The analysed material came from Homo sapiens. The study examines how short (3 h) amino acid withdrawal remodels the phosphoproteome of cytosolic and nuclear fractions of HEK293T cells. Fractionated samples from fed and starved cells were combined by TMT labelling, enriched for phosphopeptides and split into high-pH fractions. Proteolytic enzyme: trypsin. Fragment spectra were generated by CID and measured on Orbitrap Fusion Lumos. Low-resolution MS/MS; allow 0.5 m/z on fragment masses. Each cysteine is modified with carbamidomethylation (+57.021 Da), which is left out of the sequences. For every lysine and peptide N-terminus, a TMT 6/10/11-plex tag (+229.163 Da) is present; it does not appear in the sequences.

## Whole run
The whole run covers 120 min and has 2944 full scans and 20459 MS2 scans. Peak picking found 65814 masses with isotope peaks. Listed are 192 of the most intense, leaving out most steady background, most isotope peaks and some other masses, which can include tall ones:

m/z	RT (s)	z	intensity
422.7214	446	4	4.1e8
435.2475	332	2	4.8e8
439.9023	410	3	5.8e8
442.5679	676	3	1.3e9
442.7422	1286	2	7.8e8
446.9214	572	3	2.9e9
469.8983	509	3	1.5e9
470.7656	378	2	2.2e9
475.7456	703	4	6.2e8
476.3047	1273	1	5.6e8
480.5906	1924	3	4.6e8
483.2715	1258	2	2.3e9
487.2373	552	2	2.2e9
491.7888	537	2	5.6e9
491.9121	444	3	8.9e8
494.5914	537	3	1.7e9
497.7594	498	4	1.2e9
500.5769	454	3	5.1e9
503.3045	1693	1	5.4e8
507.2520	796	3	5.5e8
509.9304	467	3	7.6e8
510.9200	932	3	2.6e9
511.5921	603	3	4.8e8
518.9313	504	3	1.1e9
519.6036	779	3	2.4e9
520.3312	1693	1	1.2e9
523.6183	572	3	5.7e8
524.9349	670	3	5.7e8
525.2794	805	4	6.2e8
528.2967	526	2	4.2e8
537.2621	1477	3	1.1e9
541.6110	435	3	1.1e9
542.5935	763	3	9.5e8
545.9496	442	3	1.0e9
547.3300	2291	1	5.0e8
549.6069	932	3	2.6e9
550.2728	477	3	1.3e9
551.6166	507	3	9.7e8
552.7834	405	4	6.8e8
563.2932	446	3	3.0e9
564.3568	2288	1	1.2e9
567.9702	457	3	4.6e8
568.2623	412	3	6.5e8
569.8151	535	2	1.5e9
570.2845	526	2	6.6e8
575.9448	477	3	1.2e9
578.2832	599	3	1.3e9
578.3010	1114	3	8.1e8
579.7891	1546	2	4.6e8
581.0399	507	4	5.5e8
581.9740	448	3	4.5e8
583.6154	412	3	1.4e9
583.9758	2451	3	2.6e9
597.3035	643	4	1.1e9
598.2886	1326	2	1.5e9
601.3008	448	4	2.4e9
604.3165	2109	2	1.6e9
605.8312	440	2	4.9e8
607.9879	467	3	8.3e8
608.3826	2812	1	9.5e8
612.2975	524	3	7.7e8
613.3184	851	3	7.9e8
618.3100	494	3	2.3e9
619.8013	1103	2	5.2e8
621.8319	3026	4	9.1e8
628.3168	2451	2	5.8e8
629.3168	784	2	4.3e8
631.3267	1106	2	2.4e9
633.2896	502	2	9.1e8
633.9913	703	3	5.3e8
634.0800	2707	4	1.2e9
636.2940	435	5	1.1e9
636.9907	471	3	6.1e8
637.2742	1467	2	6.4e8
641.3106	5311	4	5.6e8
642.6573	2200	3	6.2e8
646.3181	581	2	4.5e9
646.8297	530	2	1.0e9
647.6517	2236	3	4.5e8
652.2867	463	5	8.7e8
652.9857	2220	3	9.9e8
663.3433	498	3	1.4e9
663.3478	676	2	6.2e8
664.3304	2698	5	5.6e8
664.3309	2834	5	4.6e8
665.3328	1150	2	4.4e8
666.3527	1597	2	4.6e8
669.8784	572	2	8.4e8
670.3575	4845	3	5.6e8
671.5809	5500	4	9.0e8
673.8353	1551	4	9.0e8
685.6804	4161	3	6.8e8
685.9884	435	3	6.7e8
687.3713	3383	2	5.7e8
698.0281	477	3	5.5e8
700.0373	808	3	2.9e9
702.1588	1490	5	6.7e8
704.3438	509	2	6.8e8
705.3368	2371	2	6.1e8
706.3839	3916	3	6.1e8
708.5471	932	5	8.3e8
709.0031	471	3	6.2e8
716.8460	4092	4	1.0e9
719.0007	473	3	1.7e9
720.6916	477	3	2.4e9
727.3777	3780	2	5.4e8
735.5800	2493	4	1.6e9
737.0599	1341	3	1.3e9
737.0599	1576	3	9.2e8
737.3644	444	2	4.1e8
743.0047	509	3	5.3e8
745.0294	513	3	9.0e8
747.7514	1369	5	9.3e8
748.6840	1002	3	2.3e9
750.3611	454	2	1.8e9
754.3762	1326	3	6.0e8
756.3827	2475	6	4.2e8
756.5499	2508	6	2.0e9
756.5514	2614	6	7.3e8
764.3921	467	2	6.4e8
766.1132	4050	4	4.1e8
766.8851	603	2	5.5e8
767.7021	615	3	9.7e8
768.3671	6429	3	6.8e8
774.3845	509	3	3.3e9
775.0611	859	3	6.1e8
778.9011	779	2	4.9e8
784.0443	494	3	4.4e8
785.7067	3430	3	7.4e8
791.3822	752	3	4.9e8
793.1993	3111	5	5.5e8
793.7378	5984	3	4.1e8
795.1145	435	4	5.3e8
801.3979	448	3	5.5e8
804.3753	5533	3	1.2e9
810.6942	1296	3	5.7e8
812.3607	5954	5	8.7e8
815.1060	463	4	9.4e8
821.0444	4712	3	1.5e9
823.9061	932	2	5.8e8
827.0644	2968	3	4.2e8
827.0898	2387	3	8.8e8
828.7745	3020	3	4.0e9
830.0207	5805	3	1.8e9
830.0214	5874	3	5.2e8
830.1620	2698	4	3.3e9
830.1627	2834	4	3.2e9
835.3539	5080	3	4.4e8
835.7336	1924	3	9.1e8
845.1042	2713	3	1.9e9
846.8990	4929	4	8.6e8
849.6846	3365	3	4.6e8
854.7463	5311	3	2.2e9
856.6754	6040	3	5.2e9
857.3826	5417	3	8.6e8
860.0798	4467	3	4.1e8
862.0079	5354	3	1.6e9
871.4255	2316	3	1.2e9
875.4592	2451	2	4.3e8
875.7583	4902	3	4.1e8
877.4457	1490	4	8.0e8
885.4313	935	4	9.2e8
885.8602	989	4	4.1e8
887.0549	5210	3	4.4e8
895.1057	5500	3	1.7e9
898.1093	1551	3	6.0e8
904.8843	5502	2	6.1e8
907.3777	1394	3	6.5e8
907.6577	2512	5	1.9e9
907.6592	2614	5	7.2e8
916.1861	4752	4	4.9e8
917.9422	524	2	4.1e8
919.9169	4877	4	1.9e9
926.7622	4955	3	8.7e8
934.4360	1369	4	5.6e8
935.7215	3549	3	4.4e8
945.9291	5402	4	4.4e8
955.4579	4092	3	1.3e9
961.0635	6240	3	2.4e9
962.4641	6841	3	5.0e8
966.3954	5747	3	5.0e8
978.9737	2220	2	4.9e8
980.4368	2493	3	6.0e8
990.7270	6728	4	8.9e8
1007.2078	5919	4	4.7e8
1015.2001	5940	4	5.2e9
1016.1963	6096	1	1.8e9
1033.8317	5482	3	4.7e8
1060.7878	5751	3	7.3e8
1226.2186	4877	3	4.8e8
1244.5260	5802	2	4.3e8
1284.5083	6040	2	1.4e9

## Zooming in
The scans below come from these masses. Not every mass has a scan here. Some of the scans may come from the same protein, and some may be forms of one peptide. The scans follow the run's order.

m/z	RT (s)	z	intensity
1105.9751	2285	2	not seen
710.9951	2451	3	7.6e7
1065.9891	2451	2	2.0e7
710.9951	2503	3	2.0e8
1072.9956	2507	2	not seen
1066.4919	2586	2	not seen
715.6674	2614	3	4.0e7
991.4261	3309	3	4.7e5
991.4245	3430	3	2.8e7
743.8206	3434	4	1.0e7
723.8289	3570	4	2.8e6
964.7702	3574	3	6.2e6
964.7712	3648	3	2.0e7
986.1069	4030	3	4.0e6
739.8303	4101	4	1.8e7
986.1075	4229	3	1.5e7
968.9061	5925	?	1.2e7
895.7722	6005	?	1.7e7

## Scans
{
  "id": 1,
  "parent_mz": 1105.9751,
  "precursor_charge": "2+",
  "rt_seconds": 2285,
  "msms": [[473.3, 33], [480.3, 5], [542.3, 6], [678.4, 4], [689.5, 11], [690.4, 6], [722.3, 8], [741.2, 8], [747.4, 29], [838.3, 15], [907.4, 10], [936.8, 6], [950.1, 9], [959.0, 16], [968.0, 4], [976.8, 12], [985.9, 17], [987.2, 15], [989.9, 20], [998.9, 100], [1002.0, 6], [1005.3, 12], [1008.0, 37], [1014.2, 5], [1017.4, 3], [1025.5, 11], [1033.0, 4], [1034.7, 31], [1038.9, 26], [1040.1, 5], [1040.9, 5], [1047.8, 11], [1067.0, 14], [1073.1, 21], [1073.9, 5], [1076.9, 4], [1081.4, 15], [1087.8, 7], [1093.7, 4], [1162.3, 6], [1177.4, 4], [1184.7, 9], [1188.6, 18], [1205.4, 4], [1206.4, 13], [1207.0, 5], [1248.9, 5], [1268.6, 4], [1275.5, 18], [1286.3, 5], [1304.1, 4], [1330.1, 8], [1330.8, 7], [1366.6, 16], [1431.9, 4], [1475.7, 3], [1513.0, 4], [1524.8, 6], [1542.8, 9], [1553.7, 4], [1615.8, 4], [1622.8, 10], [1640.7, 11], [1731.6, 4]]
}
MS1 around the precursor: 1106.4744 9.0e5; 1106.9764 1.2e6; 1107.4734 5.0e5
Annotated peaks: 473.3 [y2+], 741.2 [y4+], 838.3 [y5+], 1005.3 [y6+], 1366.6 [y9+], 1731.6 [y12+], 480.3 [b2+], 678.4 [b4+], 1206.4 [b8+], 542.3 [y3-H3PO4+], 907.4 [y6-H3PO4+], 987.2 [y6-H2O+], 1268.6 [y9-H3PO4+], 747.4 [b5-H3PO4+], 1025.5 [b7-H2O+], 1188.6 [b8-H2O+], 1275.5 [b9-H3PO4+], 1553.7 [b11-H2O+], 1640.7 [b12-H3PO4+]
Call: YSPTS(ph)PTYS(ph)PTS(ph)PK [80%] or YSPTS(ph)PTYS(ph)PT(ph)SPK [10%]
Same sequence; the site is what is uncertain.

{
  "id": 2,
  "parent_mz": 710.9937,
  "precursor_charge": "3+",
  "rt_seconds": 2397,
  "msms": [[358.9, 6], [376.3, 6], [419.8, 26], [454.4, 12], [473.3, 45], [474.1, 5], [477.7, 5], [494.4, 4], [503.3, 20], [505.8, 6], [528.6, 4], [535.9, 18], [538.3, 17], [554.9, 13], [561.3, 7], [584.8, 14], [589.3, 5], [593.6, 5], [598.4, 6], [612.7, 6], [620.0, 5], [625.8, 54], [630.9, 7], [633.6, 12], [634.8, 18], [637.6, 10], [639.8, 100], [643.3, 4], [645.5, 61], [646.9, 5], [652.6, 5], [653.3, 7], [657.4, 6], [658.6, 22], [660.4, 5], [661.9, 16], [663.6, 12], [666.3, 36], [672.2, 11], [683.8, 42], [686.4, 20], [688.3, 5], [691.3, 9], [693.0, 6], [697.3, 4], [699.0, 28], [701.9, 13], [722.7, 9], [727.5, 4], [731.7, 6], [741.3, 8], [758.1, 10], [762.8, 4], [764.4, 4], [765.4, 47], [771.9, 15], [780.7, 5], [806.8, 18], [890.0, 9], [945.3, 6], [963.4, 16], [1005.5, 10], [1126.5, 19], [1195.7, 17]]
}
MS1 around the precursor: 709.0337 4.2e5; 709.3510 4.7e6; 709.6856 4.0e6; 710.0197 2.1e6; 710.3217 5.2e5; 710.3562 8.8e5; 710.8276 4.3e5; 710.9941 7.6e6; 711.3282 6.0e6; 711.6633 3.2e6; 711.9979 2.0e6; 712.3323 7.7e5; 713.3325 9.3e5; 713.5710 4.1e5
Annotated peaks: 376.3 [y1+], 473.3 [y2+], 741.3 [y4+], 419.8 [y5++], 1005.5 [y6+], 503.3 [y6++], 584.8 [y7++], 683.8 [y9++], 727.5 [y10++], 765.4 [b5+], 963.4 [b7+], 1126.5 [b8+], 643.3 [y4-H3PO4+], 454.4 [y6-H3PO4++], 535.9 [y7-H3PO4++], 634.8 [y9-H3PO4++], 660.4 [b4-H2O+], 554.9 [b8-H2O++], 1195.7 [b9-H3PO4+], 598.4 [b9-H3PO4++], 646.9 [b10-H3PO4++], 697.3 [b11-H3PO4++], 474.1 [y2+ iso1]
Call: YSPTSPTYS(ph)PTS(ph)PK [95%]

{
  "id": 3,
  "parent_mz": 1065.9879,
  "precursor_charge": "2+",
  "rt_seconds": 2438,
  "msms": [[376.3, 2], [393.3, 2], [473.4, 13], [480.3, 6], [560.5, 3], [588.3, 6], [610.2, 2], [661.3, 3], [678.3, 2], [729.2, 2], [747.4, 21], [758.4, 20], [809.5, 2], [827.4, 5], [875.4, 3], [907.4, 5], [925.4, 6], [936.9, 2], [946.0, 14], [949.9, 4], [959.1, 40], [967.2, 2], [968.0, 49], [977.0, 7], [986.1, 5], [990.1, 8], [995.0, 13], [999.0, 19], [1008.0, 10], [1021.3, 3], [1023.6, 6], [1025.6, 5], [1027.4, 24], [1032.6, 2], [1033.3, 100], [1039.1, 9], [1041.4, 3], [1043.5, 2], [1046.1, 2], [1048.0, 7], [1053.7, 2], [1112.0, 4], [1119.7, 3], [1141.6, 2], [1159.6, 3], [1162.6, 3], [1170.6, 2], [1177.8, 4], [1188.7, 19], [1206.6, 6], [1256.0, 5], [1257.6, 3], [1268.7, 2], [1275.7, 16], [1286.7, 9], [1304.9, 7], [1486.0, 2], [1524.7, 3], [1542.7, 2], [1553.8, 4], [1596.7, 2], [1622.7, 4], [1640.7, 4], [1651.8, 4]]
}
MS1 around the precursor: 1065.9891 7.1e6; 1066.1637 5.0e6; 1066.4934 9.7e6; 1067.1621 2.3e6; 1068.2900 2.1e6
Annotated peaks: 376.3 [y1+], 473.4 [y2+], 560.5 [y3+], 758.4 [y5+], 1286.7 [y9+], 1651.8 [y12+], 393.3 [b1+], 480.3 [b2+], 1043.5 [b7+], 1206.6 [b8+], 907.4 [y6-H2O+], 1188.7 [y9-H3PO4+], 1268.7 [y9-H2O+], 1553.8 [y12-H3PO4+], 747.4 [b5-H3PO4+], 1275.7 [b9-H3PO4+]
Call: YSPTS(ph)PTYS(ph)PTSPK [99%]

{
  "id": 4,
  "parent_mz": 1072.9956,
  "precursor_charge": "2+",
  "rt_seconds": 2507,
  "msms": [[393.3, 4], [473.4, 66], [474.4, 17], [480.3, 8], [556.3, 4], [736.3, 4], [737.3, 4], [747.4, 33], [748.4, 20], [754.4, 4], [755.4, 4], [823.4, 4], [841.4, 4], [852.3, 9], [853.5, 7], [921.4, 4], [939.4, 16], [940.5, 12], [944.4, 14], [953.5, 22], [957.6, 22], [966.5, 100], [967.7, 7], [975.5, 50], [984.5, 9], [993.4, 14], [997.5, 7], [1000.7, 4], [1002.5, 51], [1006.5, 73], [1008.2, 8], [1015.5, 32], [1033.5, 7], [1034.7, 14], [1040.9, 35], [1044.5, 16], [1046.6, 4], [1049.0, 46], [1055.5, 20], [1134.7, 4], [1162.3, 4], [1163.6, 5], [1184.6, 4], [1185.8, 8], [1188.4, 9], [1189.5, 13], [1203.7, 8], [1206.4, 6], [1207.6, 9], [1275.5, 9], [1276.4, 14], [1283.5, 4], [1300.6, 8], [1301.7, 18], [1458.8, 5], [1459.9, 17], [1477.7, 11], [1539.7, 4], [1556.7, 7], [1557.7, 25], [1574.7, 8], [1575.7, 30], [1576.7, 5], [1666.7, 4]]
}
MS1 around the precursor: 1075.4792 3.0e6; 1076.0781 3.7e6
Annotated peaks: 473.4 [y2+], 852.3 [y5+], 939.4 [y6+], 1203.7 [y8+], 1300.6 [y9+], 393.3 [b1+], 480.3 [b2+], 1206.4 [b8+], 556.3 [y3-H3PO4+], 754.4 [y5-H3PO4+], 841.4 [y6-H3PO4+], 921.4 [y6-H2O+], 1185.8 [y8-H2O+], 1283.5 [y9-NH3+], 747.4 [b5-H3PO4+], 1188.4 [b8-H2O+], 1275.5 [b9-H2O+], 1574.7 [b12-H3PO4+], 474.4 [y2+ iso1], 748.4 [b5-H3PO4+ iso1], 940.5 [y6+ iso1]
Call: YSPTS(ph)PTYSPTT(ph)PK [65%] or YSPT(ph)SPTYSPTT(ph)PK [15%] or YS(ph)PTSPTYSPTT(ph)PK [5%]
Same sequence; the site is what is uncertain.

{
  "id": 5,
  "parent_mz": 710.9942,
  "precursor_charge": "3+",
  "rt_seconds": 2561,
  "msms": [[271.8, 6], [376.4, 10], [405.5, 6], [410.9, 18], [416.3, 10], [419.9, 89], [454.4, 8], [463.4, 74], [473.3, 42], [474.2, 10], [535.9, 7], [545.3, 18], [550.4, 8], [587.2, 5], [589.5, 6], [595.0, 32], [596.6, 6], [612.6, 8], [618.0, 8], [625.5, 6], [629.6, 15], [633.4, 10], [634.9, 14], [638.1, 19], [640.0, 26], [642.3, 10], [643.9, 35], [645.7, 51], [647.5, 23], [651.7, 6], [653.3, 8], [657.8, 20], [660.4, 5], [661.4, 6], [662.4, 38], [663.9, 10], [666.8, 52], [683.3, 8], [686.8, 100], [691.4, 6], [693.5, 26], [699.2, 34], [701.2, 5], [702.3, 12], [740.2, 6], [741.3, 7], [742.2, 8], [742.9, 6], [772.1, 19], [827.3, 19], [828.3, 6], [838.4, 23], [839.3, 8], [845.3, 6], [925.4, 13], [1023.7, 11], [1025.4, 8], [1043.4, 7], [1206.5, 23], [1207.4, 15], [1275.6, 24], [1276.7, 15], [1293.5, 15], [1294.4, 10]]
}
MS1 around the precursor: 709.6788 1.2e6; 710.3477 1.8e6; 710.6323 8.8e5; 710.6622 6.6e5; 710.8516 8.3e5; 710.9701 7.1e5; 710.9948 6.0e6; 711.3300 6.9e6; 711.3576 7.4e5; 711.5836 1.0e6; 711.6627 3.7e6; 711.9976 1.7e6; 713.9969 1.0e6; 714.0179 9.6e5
Same neutral mass as scan 3, in a different charge state, but 2 min later. A modification may sit on another residue here, which would move the fragments between the two sites. The peaks in common include scan 3's b7+, b8+ and y2+.
Annotated peaks: 473.3 [y2+], 741.3 [y4+], 838.4 [y5+], 419.9 [y5++], 925.4 [y6+], 463.4 [y6++], 545.3 [y7++], 643.9 [y9++], 845.3 [b5+], 1043.4 [b7+], 1206.5 [b8+], 1293.5 [b9+], 647.5 [b9++], 271.8 [y3-H3PO4++], 535.9 [y7-H2O++], 634.9 [y9-H2O++], 827.3 [b5-H2O+], 1025.4 [b7-H2O+], 686.8 [b10-H2O++], 1275.6 [y10-H3PO4+ or b9-H2O+], 474.2 [y2+ iso1], 828.3 [b5-H2O+ iso1], 839.3 [y5+ iso1], 1207.4 [b8+ iso1], 1294.4 [b9+ iso1]
Call: Y(ph)SPTSPTYSPTS(ph)PK [60%] or YS(ph)PTSPTYSPTS(ph)PK [20%] or YSPTS(ph)PTYSPTS(ph)PK [15%]
Same sequence; the site is what is uncertain.

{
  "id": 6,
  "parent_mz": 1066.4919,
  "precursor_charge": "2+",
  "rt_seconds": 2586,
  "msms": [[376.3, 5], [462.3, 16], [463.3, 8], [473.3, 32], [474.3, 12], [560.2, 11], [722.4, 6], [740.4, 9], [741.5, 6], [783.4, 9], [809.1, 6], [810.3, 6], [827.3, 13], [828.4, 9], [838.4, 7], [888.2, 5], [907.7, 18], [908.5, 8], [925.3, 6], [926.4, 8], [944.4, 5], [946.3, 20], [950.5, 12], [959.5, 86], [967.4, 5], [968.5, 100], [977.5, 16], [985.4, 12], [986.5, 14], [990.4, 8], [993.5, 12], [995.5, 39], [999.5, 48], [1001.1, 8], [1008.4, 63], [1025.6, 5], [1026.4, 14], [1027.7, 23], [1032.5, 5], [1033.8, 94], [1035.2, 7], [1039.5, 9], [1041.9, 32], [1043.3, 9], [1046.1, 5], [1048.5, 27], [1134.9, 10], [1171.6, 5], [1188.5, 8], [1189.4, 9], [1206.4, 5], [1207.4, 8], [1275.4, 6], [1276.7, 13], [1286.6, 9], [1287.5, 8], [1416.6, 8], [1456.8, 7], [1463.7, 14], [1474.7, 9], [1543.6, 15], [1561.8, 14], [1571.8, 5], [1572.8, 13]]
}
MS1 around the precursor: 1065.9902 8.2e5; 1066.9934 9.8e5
Annotated peaks: 376.3 [y1+], 473.3 [y2+], 838.4 [y5+], 1189.4 [y8+], 1286.6 [y9+], 1474.7 [y11+], 1571.8 [y12+], 560.2 [b2+], 1043.3 [b7+], 1206.4 [b8+], 990.4 [y7-H3PO4+], 1171.6 [y8-H2O+], 1456.8 [y11-H2O+], 462.3 [b2-H3PO4+], 827.3 [b5-H2O+], 1025.6 [b7-H2O+], 1463.7 [a11+], 740.4 [y5-H3PO4+ or b4-H2O+], 1188.5 [b8-H2O+ or y9-H3PO4+], 474.3 [y2+ iso1], 828.4 [b5-H2O+ iso1], 1287.5 [y9+ iso1]
Call: YS(ph)PTSPTYSPTS(ph)PK selected as M+1 [45%] or YS(ph)PTSPTYSPT(ph)SPK selected as M+1 [5%] or YSPTS(ph)PTYSPTS(ph)PK selected as M+1 [5%] or YSPTS(ph)PTYS(ph)PTSPK selected as M+1 [5%] or something else [40%]
Same sequence; the site is what is uncertain.

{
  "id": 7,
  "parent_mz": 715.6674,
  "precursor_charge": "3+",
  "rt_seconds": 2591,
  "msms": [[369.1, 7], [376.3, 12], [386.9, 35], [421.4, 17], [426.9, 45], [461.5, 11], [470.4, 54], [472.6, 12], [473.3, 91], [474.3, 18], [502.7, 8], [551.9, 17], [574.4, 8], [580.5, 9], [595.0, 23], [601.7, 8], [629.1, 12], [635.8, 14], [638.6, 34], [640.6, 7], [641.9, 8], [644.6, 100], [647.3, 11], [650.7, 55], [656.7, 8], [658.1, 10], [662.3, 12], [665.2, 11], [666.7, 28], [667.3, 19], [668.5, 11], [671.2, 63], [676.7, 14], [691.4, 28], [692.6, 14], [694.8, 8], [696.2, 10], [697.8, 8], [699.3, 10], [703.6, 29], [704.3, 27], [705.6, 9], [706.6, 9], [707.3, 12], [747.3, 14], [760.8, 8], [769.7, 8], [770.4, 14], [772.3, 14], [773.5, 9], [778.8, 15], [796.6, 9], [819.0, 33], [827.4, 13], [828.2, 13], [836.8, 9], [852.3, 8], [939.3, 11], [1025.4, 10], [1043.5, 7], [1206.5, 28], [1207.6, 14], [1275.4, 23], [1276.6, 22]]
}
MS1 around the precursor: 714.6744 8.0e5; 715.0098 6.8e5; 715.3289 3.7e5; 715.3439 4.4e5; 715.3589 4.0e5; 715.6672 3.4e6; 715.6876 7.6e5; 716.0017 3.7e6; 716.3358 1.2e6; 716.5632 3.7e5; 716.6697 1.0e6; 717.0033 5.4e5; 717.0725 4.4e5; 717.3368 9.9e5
Annotated peaks: 376.3 [y1+], 473.3 [y2+], 574.4 [y3+], 772.3 [y5+], 386.9 [y5++], 939.3 [y6+], 470.4 [y6++], 551.9 [y7++], 650.7 [y9++], 694.8 [y10++], 1043.5 [b7+], 1206.5 [b8+], 421.4 [y6-H3PO4++], 502.7 [y7-H3PO4++], 601.7 [y9-H3PO4++], 747.3 [b5-H3PO4+], 827.4 [b5-H2O+], 1025.4 [b7-H2O+], 595.0 [b8-H2O++], 638.6 [b9-H3PO4++], 836.8 [b12++ or b13-H3PO4++], 474.3 [y2+ iso1], 1207.6 [b8+ iso1]
Call: YS(ph)PTSPTYS(ph)PTTPK [35%] or YS(ph)PTSPTYSPT(ph)TPK [20%] or YS(ph)PTSPTYSPTT(ph)PK [10%] or YSPTS(ph)PTYS(ph)PTTPK [5%] or something else [30%]
Same sequence; the site is what is uncertain.

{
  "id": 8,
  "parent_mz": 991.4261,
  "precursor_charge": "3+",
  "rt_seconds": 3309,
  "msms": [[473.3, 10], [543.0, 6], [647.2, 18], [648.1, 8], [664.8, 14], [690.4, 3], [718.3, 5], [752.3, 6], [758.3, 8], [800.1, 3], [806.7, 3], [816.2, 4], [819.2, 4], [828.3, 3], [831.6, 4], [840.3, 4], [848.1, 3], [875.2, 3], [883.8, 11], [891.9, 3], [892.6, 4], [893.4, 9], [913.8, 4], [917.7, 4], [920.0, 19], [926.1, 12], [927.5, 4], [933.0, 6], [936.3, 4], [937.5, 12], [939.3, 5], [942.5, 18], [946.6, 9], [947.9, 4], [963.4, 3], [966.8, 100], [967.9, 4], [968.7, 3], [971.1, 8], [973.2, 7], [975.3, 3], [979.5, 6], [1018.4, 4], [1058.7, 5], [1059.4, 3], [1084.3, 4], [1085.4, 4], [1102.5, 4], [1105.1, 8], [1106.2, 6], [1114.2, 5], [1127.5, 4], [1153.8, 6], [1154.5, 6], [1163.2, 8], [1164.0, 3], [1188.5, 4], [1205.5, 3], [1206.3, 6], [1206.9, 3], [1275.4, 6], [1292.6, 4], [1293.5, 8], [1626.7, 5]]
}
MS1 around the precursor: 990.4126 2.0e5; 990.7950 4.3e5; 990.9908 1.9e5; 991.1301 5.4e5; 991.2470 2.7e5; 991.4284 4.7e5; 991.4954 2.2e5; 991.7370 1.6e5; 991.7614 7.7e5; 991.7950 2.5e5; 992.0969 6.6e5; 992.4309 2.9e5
Annotated peaks: none
Call: none found

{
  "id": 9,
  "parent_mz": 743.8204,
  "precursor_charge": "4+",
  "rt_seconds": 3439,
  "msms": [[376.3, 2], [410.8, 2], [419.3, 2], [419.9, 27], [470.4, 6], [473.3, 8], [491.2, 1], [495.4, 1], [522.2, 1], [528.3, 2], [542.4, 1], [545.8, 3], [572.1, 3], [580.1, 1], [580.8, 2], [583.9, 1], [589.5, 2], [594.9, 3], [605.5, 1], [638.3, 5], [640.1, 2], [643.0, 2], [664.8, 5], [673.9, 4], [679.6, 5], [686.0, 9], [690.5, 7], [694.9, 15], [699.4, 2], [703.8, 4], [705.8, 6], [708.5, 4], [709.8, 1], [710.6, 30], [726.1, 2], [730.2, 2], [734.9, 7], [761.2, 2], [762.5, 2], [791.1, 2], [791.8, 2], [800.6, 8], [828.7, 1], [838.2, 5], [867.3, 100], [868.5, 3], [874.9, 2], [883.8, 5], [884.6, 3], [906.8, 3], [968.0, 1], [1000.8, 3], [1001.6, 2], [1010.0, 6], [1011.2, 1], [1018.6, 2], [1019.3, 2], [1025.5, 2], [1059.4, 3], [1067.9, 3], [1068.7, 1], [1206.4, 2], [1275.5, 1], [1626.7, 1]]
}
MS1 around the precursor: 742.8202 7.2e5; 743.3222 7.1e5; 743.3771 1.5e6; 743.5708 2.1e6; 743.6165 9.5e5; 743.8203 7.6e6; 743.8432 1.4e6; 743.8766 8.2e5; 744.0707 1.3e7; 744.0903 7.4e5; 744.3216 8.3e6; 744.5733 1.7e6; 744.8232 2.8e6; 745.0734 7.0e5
Annotated peaks: 473.3 [y2+], 838.2 [y5+], 419.9 [y5++], 470.4 [y6++], 664.8 [y9++], 708.5 [y10++], 800.6 [y12++], 883.8 [y13++], 542.4 [y3-H3PO4+], 699.4 [y10-H2O++], 874.9 [y13-H2O++]
Call: YT(ph)PTSPSYS(ph)PSSPEYTPTS(ph)PK [60%] or YT(ph)PTSPSYSPSS(ph)PEYTPTS(ph)PK [15%] or Y(ph)TPTSPSYS(ph)PSSPEYTPTS(ph)PK [5%] or YT(ph)PTS(ph)PSYSPSSPEYTPTS(ph)PK [5%]
Same sequence; the site is what is uncertain.

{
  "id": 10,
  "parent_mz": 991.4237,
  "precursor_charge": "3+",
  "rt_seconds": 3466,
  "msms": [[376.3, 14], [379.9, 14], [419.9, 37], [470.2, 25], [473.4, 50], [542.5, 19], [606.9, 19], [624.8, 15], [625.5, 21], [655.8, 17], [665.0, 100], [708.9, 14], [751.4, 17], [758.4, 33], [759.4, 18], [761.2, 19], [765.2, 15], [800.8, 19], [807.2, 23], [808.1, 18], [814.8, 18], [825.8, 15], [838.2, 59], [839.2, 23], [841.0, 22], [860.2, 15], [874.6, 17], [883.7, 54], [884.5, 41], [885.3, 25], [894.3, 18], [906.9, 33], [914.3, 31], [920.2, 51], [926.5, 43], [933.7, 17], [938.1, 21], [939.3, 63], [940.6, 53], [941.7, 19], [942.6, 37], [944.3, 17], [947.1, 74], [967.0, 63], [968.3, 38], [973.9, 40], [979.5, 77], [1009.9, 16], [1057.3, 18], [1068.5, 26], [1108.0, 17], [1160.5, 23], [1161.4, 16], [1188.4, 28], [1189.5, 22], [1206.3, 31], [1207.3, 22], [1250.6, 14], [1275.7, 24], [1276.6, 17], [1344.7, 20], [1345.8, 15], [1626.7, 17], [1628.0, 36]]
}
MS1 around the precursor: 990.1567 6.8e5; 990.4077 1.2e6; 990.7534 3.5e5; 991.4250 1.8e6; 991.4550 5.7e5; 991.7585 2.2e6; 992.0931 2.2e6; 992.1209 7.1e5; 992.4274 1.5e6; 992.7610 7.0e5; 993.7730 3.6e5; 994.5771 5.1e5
Annotated peaks: 376.3 [y1+], 473.4 [y2+], 758.4 [y5+], 379.9 [y5++], 939.3 [y6+], 470.2 [y6++], 665.0 [y9++], 800.8 [y12++], 883.7 [y13++], 1057.3 [y16++], 1206.3 [b8+], 1108.0 [b16++], 1250.6 [b19++], 751.4 [y12-H3PO4++], 761.2 [b5-H3PO4+], 1188.4 [b8-H2O+], 968.3 [b15-H3PO4++], 759.4 [y5+ iso1], 1189.5 [b8-H2O+ iso1], 1207.3 [b8+ iso1]
Call: YTPTS(ph)PSYS(ph)PSSPEYT(ph)PTSPK [40%] or YT(ph)PTSPSYS(ph)PSSPEYT(ph)PTSPK [20%] or YTPTS(ph)PS(ph)YSPSSPEYT(ph)PTSPK [5%] or YTPT(ph)SPSYS(ph)PSSPEYT(ph)PTSPK [5%] or something else [30%]
Same sequence; the site is what is uncertain.

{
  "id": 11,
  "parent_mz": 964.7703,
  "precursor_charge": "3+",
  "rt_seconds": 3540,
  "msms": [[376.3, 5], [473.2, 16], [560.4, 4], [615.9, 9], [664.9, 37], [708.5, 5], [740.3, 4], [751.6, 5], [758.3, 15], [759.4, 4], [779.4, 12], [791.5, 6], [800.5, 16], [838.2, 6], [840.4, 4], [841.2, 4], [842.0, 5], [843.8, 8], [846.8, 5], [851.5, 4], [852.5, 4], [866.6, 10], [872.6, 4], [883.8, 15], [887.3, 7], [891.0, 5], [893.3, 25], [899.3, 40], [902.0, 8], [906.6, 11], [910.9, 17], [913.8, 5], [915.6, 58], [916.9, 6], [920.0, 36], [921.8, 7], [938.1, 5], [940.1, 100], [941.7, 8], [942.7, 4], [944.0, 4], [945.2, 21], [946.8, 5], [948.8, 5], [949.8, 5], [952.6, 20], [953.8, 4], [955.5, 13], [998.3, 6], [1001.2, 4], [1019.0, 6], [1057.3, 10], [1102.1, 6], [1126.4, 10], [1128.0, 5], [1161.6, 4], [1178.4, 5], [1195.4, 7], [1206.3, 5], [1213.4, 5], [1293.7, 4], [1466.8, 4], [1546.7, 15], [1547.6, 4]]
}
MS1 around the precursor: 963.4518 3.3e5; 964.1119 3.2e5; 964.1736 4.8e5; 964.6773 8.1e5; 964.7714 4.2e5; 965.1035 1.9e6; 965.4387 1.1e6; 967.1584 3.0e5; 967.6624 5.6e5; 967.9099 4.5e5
Annotated peaks: 376.3 [y1+], 473.2 [y2+], 560.4 [y3+], 758.3 [y5+], 664.9 [y9++], 708.5 [y10++], 800.5 [y12++], 883.8 [y13++], 1057.3 [y16++], 779.4 [b5+], 1126.4 [b8+], 1213.4 [y8-H2O+], 615.9 [y9-H3PO4++], 945.2 [b7-H2O+], 1195.4 [b9-H3PO4+], 1546.7 [b12-H2O+], 846.8 [b14-H3PO4++], 1019.0 [b16-H3PO4++], 1161.6 [b19-H3PO4++], 759.4 [y5+ iso1], 1547.6 [b12-H2O+ iso1]
Call: YTPTSPSYS(ph)PSSPEYT(ph)PTSPK [55%] or YTPTSPSYSPSS(ph)PEYT(ph)PTSPK [10%] or YTPTSPSYSPS(ph)SPEYT(ph)PTSPK [10%] or YTPTSPS(ph)YSPSSPEYT(ph)PTSPK [5%] or something else [20%]
Same sequence; the site is what is uncertain.

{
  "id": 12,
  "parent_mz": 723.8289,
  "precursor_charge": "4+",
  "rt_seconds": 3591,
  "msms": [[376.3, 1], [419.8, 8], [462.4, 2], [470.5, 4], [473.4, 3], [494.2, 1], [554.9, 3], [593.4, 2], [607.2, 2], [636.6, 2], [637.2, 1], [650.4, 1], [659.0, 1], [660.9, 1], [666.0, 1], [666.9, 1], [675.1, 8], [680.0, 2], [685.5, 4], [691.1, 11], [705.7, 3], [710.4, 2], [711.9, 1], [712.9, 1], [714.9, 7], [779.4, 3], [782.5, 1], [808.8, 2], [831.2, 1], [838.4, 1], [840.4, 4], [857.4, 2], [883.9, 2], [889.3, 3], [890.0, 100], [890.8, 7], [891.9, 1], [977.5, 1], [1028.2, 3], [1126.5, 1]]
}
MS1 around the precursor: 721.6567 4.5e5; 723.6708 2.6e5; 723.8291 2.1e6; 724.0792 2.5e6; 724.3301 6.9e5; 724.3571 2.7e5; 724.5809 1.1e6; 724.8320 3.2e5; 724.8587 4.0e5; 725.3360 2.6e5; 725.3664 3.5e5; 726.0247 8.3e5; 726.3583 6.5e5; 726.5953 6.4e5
Annotated peaks: 473.4 [y2+], 419.8 [y5++], 470.5 [y6++], 840.4 [y12++], 779.4 [b5+]
Call: YTPTSPSYSPSS(ph)PEYTPTS(ph)PK [50%] or YTPTSPSYSPS(ph)SPEYTPTS(ph)PK [15%] or YTPTSPSYSPSS(ph)PEYTPT(ph)SPK [5%] or YTPTSPSYS(ph)PSSPEYTPTS(ph)PK [5%] or something else [25%]
Same sequence; the site is what is uncertain.

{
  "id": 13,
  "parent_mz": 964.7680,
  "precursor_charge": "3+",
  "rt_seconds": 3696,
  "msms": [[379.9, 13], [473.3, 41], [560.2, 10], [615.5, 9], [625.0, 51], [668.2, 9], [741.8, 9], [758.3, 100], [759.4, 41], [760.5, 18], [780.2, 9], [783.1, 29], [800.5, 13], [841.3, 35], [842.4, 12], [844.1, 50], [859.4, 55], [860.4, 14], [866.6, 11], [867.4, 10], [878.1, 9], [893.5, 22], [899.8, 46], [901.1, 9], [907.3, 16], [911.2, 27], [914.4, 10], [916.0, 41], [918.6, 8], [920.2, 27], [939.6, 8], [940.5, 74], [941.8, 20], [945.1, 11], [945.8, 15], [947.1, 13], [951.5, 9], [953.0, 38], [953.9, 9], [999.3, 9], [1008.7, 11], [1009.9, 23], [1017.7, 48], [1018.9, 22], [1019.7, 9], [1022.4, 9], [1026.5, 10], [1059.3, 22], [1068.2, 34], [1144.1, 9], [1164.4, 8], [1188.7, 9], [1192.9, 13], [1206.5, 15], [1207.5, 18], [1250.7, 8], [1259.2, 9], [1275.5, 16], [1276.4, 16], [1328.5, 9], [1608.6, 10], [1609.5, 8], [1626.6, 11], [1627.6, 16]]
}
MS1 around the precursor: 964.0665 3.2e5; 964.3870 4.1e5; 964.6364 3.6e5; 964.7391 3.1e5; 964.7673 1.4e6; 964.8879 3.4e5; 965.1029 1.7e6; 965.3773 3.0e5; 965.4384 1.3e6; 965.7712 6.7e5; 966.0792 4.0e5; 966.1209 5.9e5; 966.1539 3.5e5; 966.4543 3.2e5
Annotated peaks: 473.3 [y2+], 560.2 [y3+], 758.3 [y5+], 379.9 [y5++], 1022.4 [y7+], 625.0 [y9++], 668.2 [y10++], 844.1 [y13++], 1250.7 [y20++], 1206.5 [b8+], 1068.2 [b16++], 1259.2 [b20++], 841.3 [b5-H2O+], 1275.5 [b9-H3PO4+], 1626.6 [b12-H2O+], 859.4 [y6+ or b5+], 1017.7 [y16++ or b15++], 759.4 [y5+ iso1], 842.4 [b5-H2O+ iso1], 1276.4 [b9-H3PO4+ iso1]
Call: YTPTS(ph)PSYS(ph)PSSPEYTPTSPK [25%] or YT(ph)PTS(ph)PSYSPSSPEYTPTSPK [15%] or YT(ph)PTSPSYS(ph)PSSPEYTPTSPK [10%] or YTPTS(ph)PSYSPSS(ph)PEYTPTSPK [10%] or something else [40%]
Same sequence; the site is what is uncertain.

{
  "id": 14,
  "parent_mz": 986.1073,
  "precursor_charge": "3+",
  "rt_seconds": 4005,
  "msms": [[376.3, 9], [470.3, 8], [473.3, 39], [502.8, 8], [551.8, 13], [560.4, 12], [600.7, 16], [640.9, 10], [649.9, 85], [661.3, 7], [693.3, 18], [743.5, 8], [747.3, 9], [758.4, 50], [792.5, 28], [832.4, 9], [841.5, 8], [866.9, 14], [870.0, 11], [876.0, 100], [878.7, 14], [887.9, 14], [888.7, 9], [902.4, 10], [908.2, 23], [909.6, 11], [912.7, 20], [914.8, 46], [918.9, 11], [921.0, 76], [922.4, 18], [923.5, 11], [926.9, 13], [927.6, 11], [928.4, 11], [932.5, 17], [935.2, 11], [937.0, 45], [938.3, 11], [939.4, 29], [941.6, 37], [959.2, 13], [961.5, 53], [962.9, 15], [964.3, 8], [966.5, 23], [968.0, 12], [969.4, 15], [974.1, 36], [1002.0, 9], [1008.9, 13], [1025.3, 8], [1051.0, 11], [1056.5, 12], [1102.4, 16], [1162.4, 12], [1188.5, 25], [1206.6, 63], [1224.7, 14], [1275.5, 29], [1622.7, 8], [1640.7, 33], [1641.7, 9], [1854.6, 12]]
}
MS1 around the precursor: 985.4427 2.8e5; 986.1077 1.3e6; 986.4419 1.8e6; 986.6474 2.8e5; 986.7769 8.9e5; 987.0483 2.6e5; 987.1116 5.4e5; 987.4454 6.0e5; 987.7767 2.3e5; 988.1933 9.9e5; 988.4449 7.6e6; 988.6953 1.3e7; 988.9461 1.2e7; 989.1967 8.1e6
Annotated peaks: 376.3 [y1+], 473.3 [y2+], 560.4 [y3+], 661.3 [y4+], 758.4 [y5+], 939.4 [y6+], 470.3 [y6++], 1102.4 [y7+], 551.8 [y7++], 649.9 [y9++], 693.3 [y10++], 792.5 [y12++], 876.0 [y13++], 1056.5 [y16++], 1206.6 [b8+], 1854.6 [b14+], 841.5 [y6-H3PO4+], 922.4 [y6-NH3+], 502.8 [y7-H3PO4++], 743.5 [y12-H3PO4++], 866.9 [y13-H2O++], 959.2 [y15-H3PO4++], 747.3 [b5-H3PO4+], 1025.3 [b7-H2O+], 1188.5 [b8-H2O+], 1275.5 [b9-H3PO4+], 918.9 [b14-H2O++], 1051.0 [b16-H3PO4++], 878.7 [b13++ or b14-H3PO4++], 923.5 [y6-NH3+ iso1]
Call: YSPTS(ph)PTYS(ph)PTSPVYT(ph)PTSPK [40%] or YS(ph)PTSPTYS(ph)PTSPVYT(ph)PTSPK [30%] or Y(ph)SPTSPTYS(ph)PTSPVYT(ph)PTSPK [15%] or something else [15%]
Same sequence; the site is what is uncertain.

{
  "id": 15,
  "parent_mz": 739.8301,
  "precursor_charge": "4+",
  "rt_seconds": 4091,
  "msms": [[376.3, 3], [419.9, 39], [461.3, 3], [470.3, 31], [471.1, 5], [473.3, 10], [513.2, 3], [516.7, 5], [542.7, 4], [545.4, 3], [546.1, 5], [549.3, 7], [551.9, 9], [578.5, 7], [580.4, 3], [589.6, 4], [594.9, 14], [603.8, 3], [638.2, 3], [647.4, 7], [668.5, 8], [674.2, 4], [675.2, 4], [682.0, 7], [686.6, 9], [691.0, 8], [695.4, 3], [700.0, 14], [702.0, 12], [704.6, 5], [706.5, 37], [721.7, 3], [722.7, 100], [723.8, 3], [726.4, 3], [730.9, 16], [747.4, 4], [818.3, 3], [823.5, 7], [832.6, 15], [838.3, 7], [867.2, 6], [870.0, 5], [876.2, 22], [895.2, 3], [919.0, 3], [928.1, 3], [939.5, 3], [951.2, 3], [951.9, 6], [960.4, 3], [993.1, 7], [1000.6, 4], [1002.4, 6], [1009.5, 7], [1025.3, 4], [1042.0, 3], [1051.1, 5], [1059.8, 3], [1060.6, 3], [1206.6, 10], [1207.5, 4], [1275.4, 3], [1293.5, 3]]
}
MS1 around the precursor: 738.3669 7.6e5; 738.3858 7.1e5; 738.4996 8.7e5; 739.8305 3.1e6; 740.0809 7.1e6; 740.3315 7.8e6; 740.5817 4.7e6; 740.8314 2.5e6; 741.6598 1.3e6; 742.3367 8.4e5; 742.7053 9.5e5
Annotated peaks: 376.3 [y1+], 838.3 [y5+], 419.9 [y5++], 939.5 [y6+], 470.3 [y6++], 551.9 [y7++], 832.6 [y12++], 876.2 [y13++], 1206.6 [b8+], 1293.5 [b9+], 1009.5 [b15++], 960.4 [b15-H3PO4++], 473.3 [y2+ or b1+], 1207.5 [b8+ iso1]
Call: Y(ph)SPTSPTYSPT(ph)SPVYTPTS(ph)PK [30%] or Y(ph)SPTSPTYSPTS(ph)PVYTPT(ph)SPK [25%] or YS(ph)PTSPTYSPT(ph)SPVYTPT(ph)SPK [15%] or YSPTS(ph)PTYSPT(ph)SPVYTPT(ph)SPK [15%] or something else [15%]
Same sequence; the site is what is uncertain.

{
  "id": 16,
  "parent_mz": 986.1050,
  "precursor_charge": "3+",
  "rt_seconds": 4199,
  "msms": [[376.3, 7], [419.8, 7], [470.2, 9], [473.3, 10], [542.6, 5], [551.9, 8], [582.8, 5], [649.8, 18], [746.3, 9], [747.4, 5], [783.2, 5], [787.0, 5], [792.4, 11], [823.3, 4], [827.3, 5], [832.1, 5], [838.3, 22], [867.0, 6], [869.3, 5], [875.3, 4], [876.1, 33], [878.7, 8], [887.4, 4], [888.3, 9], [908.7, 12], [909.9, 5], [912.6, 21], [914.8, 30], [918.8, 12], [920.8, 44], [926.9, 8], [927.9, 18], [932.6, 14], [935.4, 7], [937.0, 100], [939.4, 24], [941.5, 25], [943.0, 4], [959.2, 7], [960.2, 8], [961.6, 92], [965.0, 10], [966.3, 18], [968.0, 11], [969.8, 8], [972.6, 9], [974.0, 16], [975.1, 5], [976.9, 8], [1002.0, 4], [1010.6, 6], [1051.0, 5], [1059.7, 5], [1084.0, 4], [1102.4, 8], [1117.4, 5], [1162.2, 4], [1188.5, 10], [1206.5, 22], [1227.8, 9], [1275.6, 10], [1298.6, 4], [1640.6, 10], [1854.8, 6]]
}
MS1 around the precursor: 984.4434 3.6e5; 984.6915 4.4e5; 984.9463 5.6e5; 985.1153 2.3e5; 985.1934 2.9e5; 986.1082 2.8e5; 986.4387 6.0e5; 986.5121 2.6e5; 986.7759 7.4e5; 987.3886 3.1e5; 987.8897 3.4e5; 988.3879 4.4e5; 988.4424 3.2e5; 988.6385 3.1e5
Annotated peaks: 376.3 [y1+], 473.3 [y2+], 838.3 [y5+], 419.8 [y5++], 939.4 [y6+], 470.2 [y6++], 1102.4 [y7+], 551.9 [y7++], 1298.6 [y9+], 649.8 [y9++], 876.1 [y13++], 1206.5 [b8+], 746.3 [b11++], 1854.8 [b14+], 927.9 [b14++], 823.3 [y12-H2O++], 867.0 [y13-H2O++], 908.7 [y14-H3PO4++], 959.2 [y15-H3PO4++], 1188.5 [b8-H2O+], 1275.6 [b9-H2O+], 1640.6 [b12-H2O+], 869.3 [b13-H2O++], 918.8 [b14-H2O++], 1059.7 [b17-H3PO4++], 878.7 [b13++ or b14-H3PO4++]
Call: YSPT(ph)SPTYSPTS(ph)PVYTPTS(ph)PK [40%] or YSPT(ph)SPTYS(ph)PTSPVYTPTS(ph)PK [20%] or YSPT(ph)S(ph)PTYSPTSPVYTPTS(ph)PK [15%] or YS(ph)PTSPTYSPT(ph)SPVYTPTS(ph)PK [10%] or something else [15%]
Same sequence; the site is what is uncertain.

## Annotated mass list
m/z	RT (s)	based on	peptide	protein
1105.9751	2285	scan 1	YSPTS(ph)PTYS(ph)PTS(ph)PK (site uncertain)	POLR2A
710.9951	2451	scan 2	YSPTSPTYS(ph)PTS(ph)PK	POLR2A
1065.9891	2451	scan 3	YSPTS(ph)PTYS(ph)PTSPK	POLR2A
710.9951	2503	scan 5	Y(ph)SPTSPTYSPTS(ph)PK (site uncertain)	POLR2A
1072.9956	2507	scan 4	YSPTS(ph)PTYSPTT(ph)PK (site uncertain)	POLR2A
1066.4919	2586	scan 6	YS(ph)PTSPTYSPTS(ph)PK selected as M+1 (only a guess)	POLR2A, if the peptide is right
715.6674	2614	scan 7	YS(ph)PTSPTYS(ph)PTTPK (only a guess)	POLR2A, if the peptide is right
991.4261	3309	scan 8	unknown	-
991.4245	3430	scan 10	YTPTS(ph)PSYS(ph)PSSPEYT(ph)PTSPK (only a guess)	POLR2A, if the peptide is right
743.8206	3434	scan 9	YT(ph)PTSPSYS(ph)PSSPEYTPTS(ph)PK (site uncertain)	POLR2A
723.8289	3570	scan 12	YTPTSPSYSPSS(ph)PEYTPTS(ph)PK (uncertain)	POLR2A, if the peptide is right
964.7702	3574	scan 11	YTPTSPSYS(ph)PSSPEYT(ph)PTSPK (site uncertain)	POLR2A
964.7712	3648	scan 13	YTPTS(ph)PSYS(ph)PSSPEYTPTSPK (only a guess)	POLR2A, if the peptide is right
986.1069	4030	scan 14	YSPTS(ph)PTYS(ph)PTSPVYT(ph)PTSPK (site uncertain)	POLR2A
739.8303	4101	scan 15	Y(ph)SPTSPTYSPT(ph)SPVYTPTS(ph)PK (only a guess)	POLR2A, if the peptide is right
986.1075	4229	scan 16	YSPT(ph)SPTYSPTS(ph)PVYTPTS(ph)PK (site uncertain)	POLR2A
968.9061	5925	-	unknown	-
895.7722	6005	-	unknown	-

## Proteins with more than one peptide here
- Scans 1, 2, 3, 4, 5, 9, 11, 14 and 16: 4 peptides of DNA-directed RNA polymerase II subunit RPB1 (POLR2A, P24928). These scans cover residues 1839-1859 and 1874-1922 of its 1970 residues. Scans 6, 7, 10, 12, 13 and 15 may belong here too.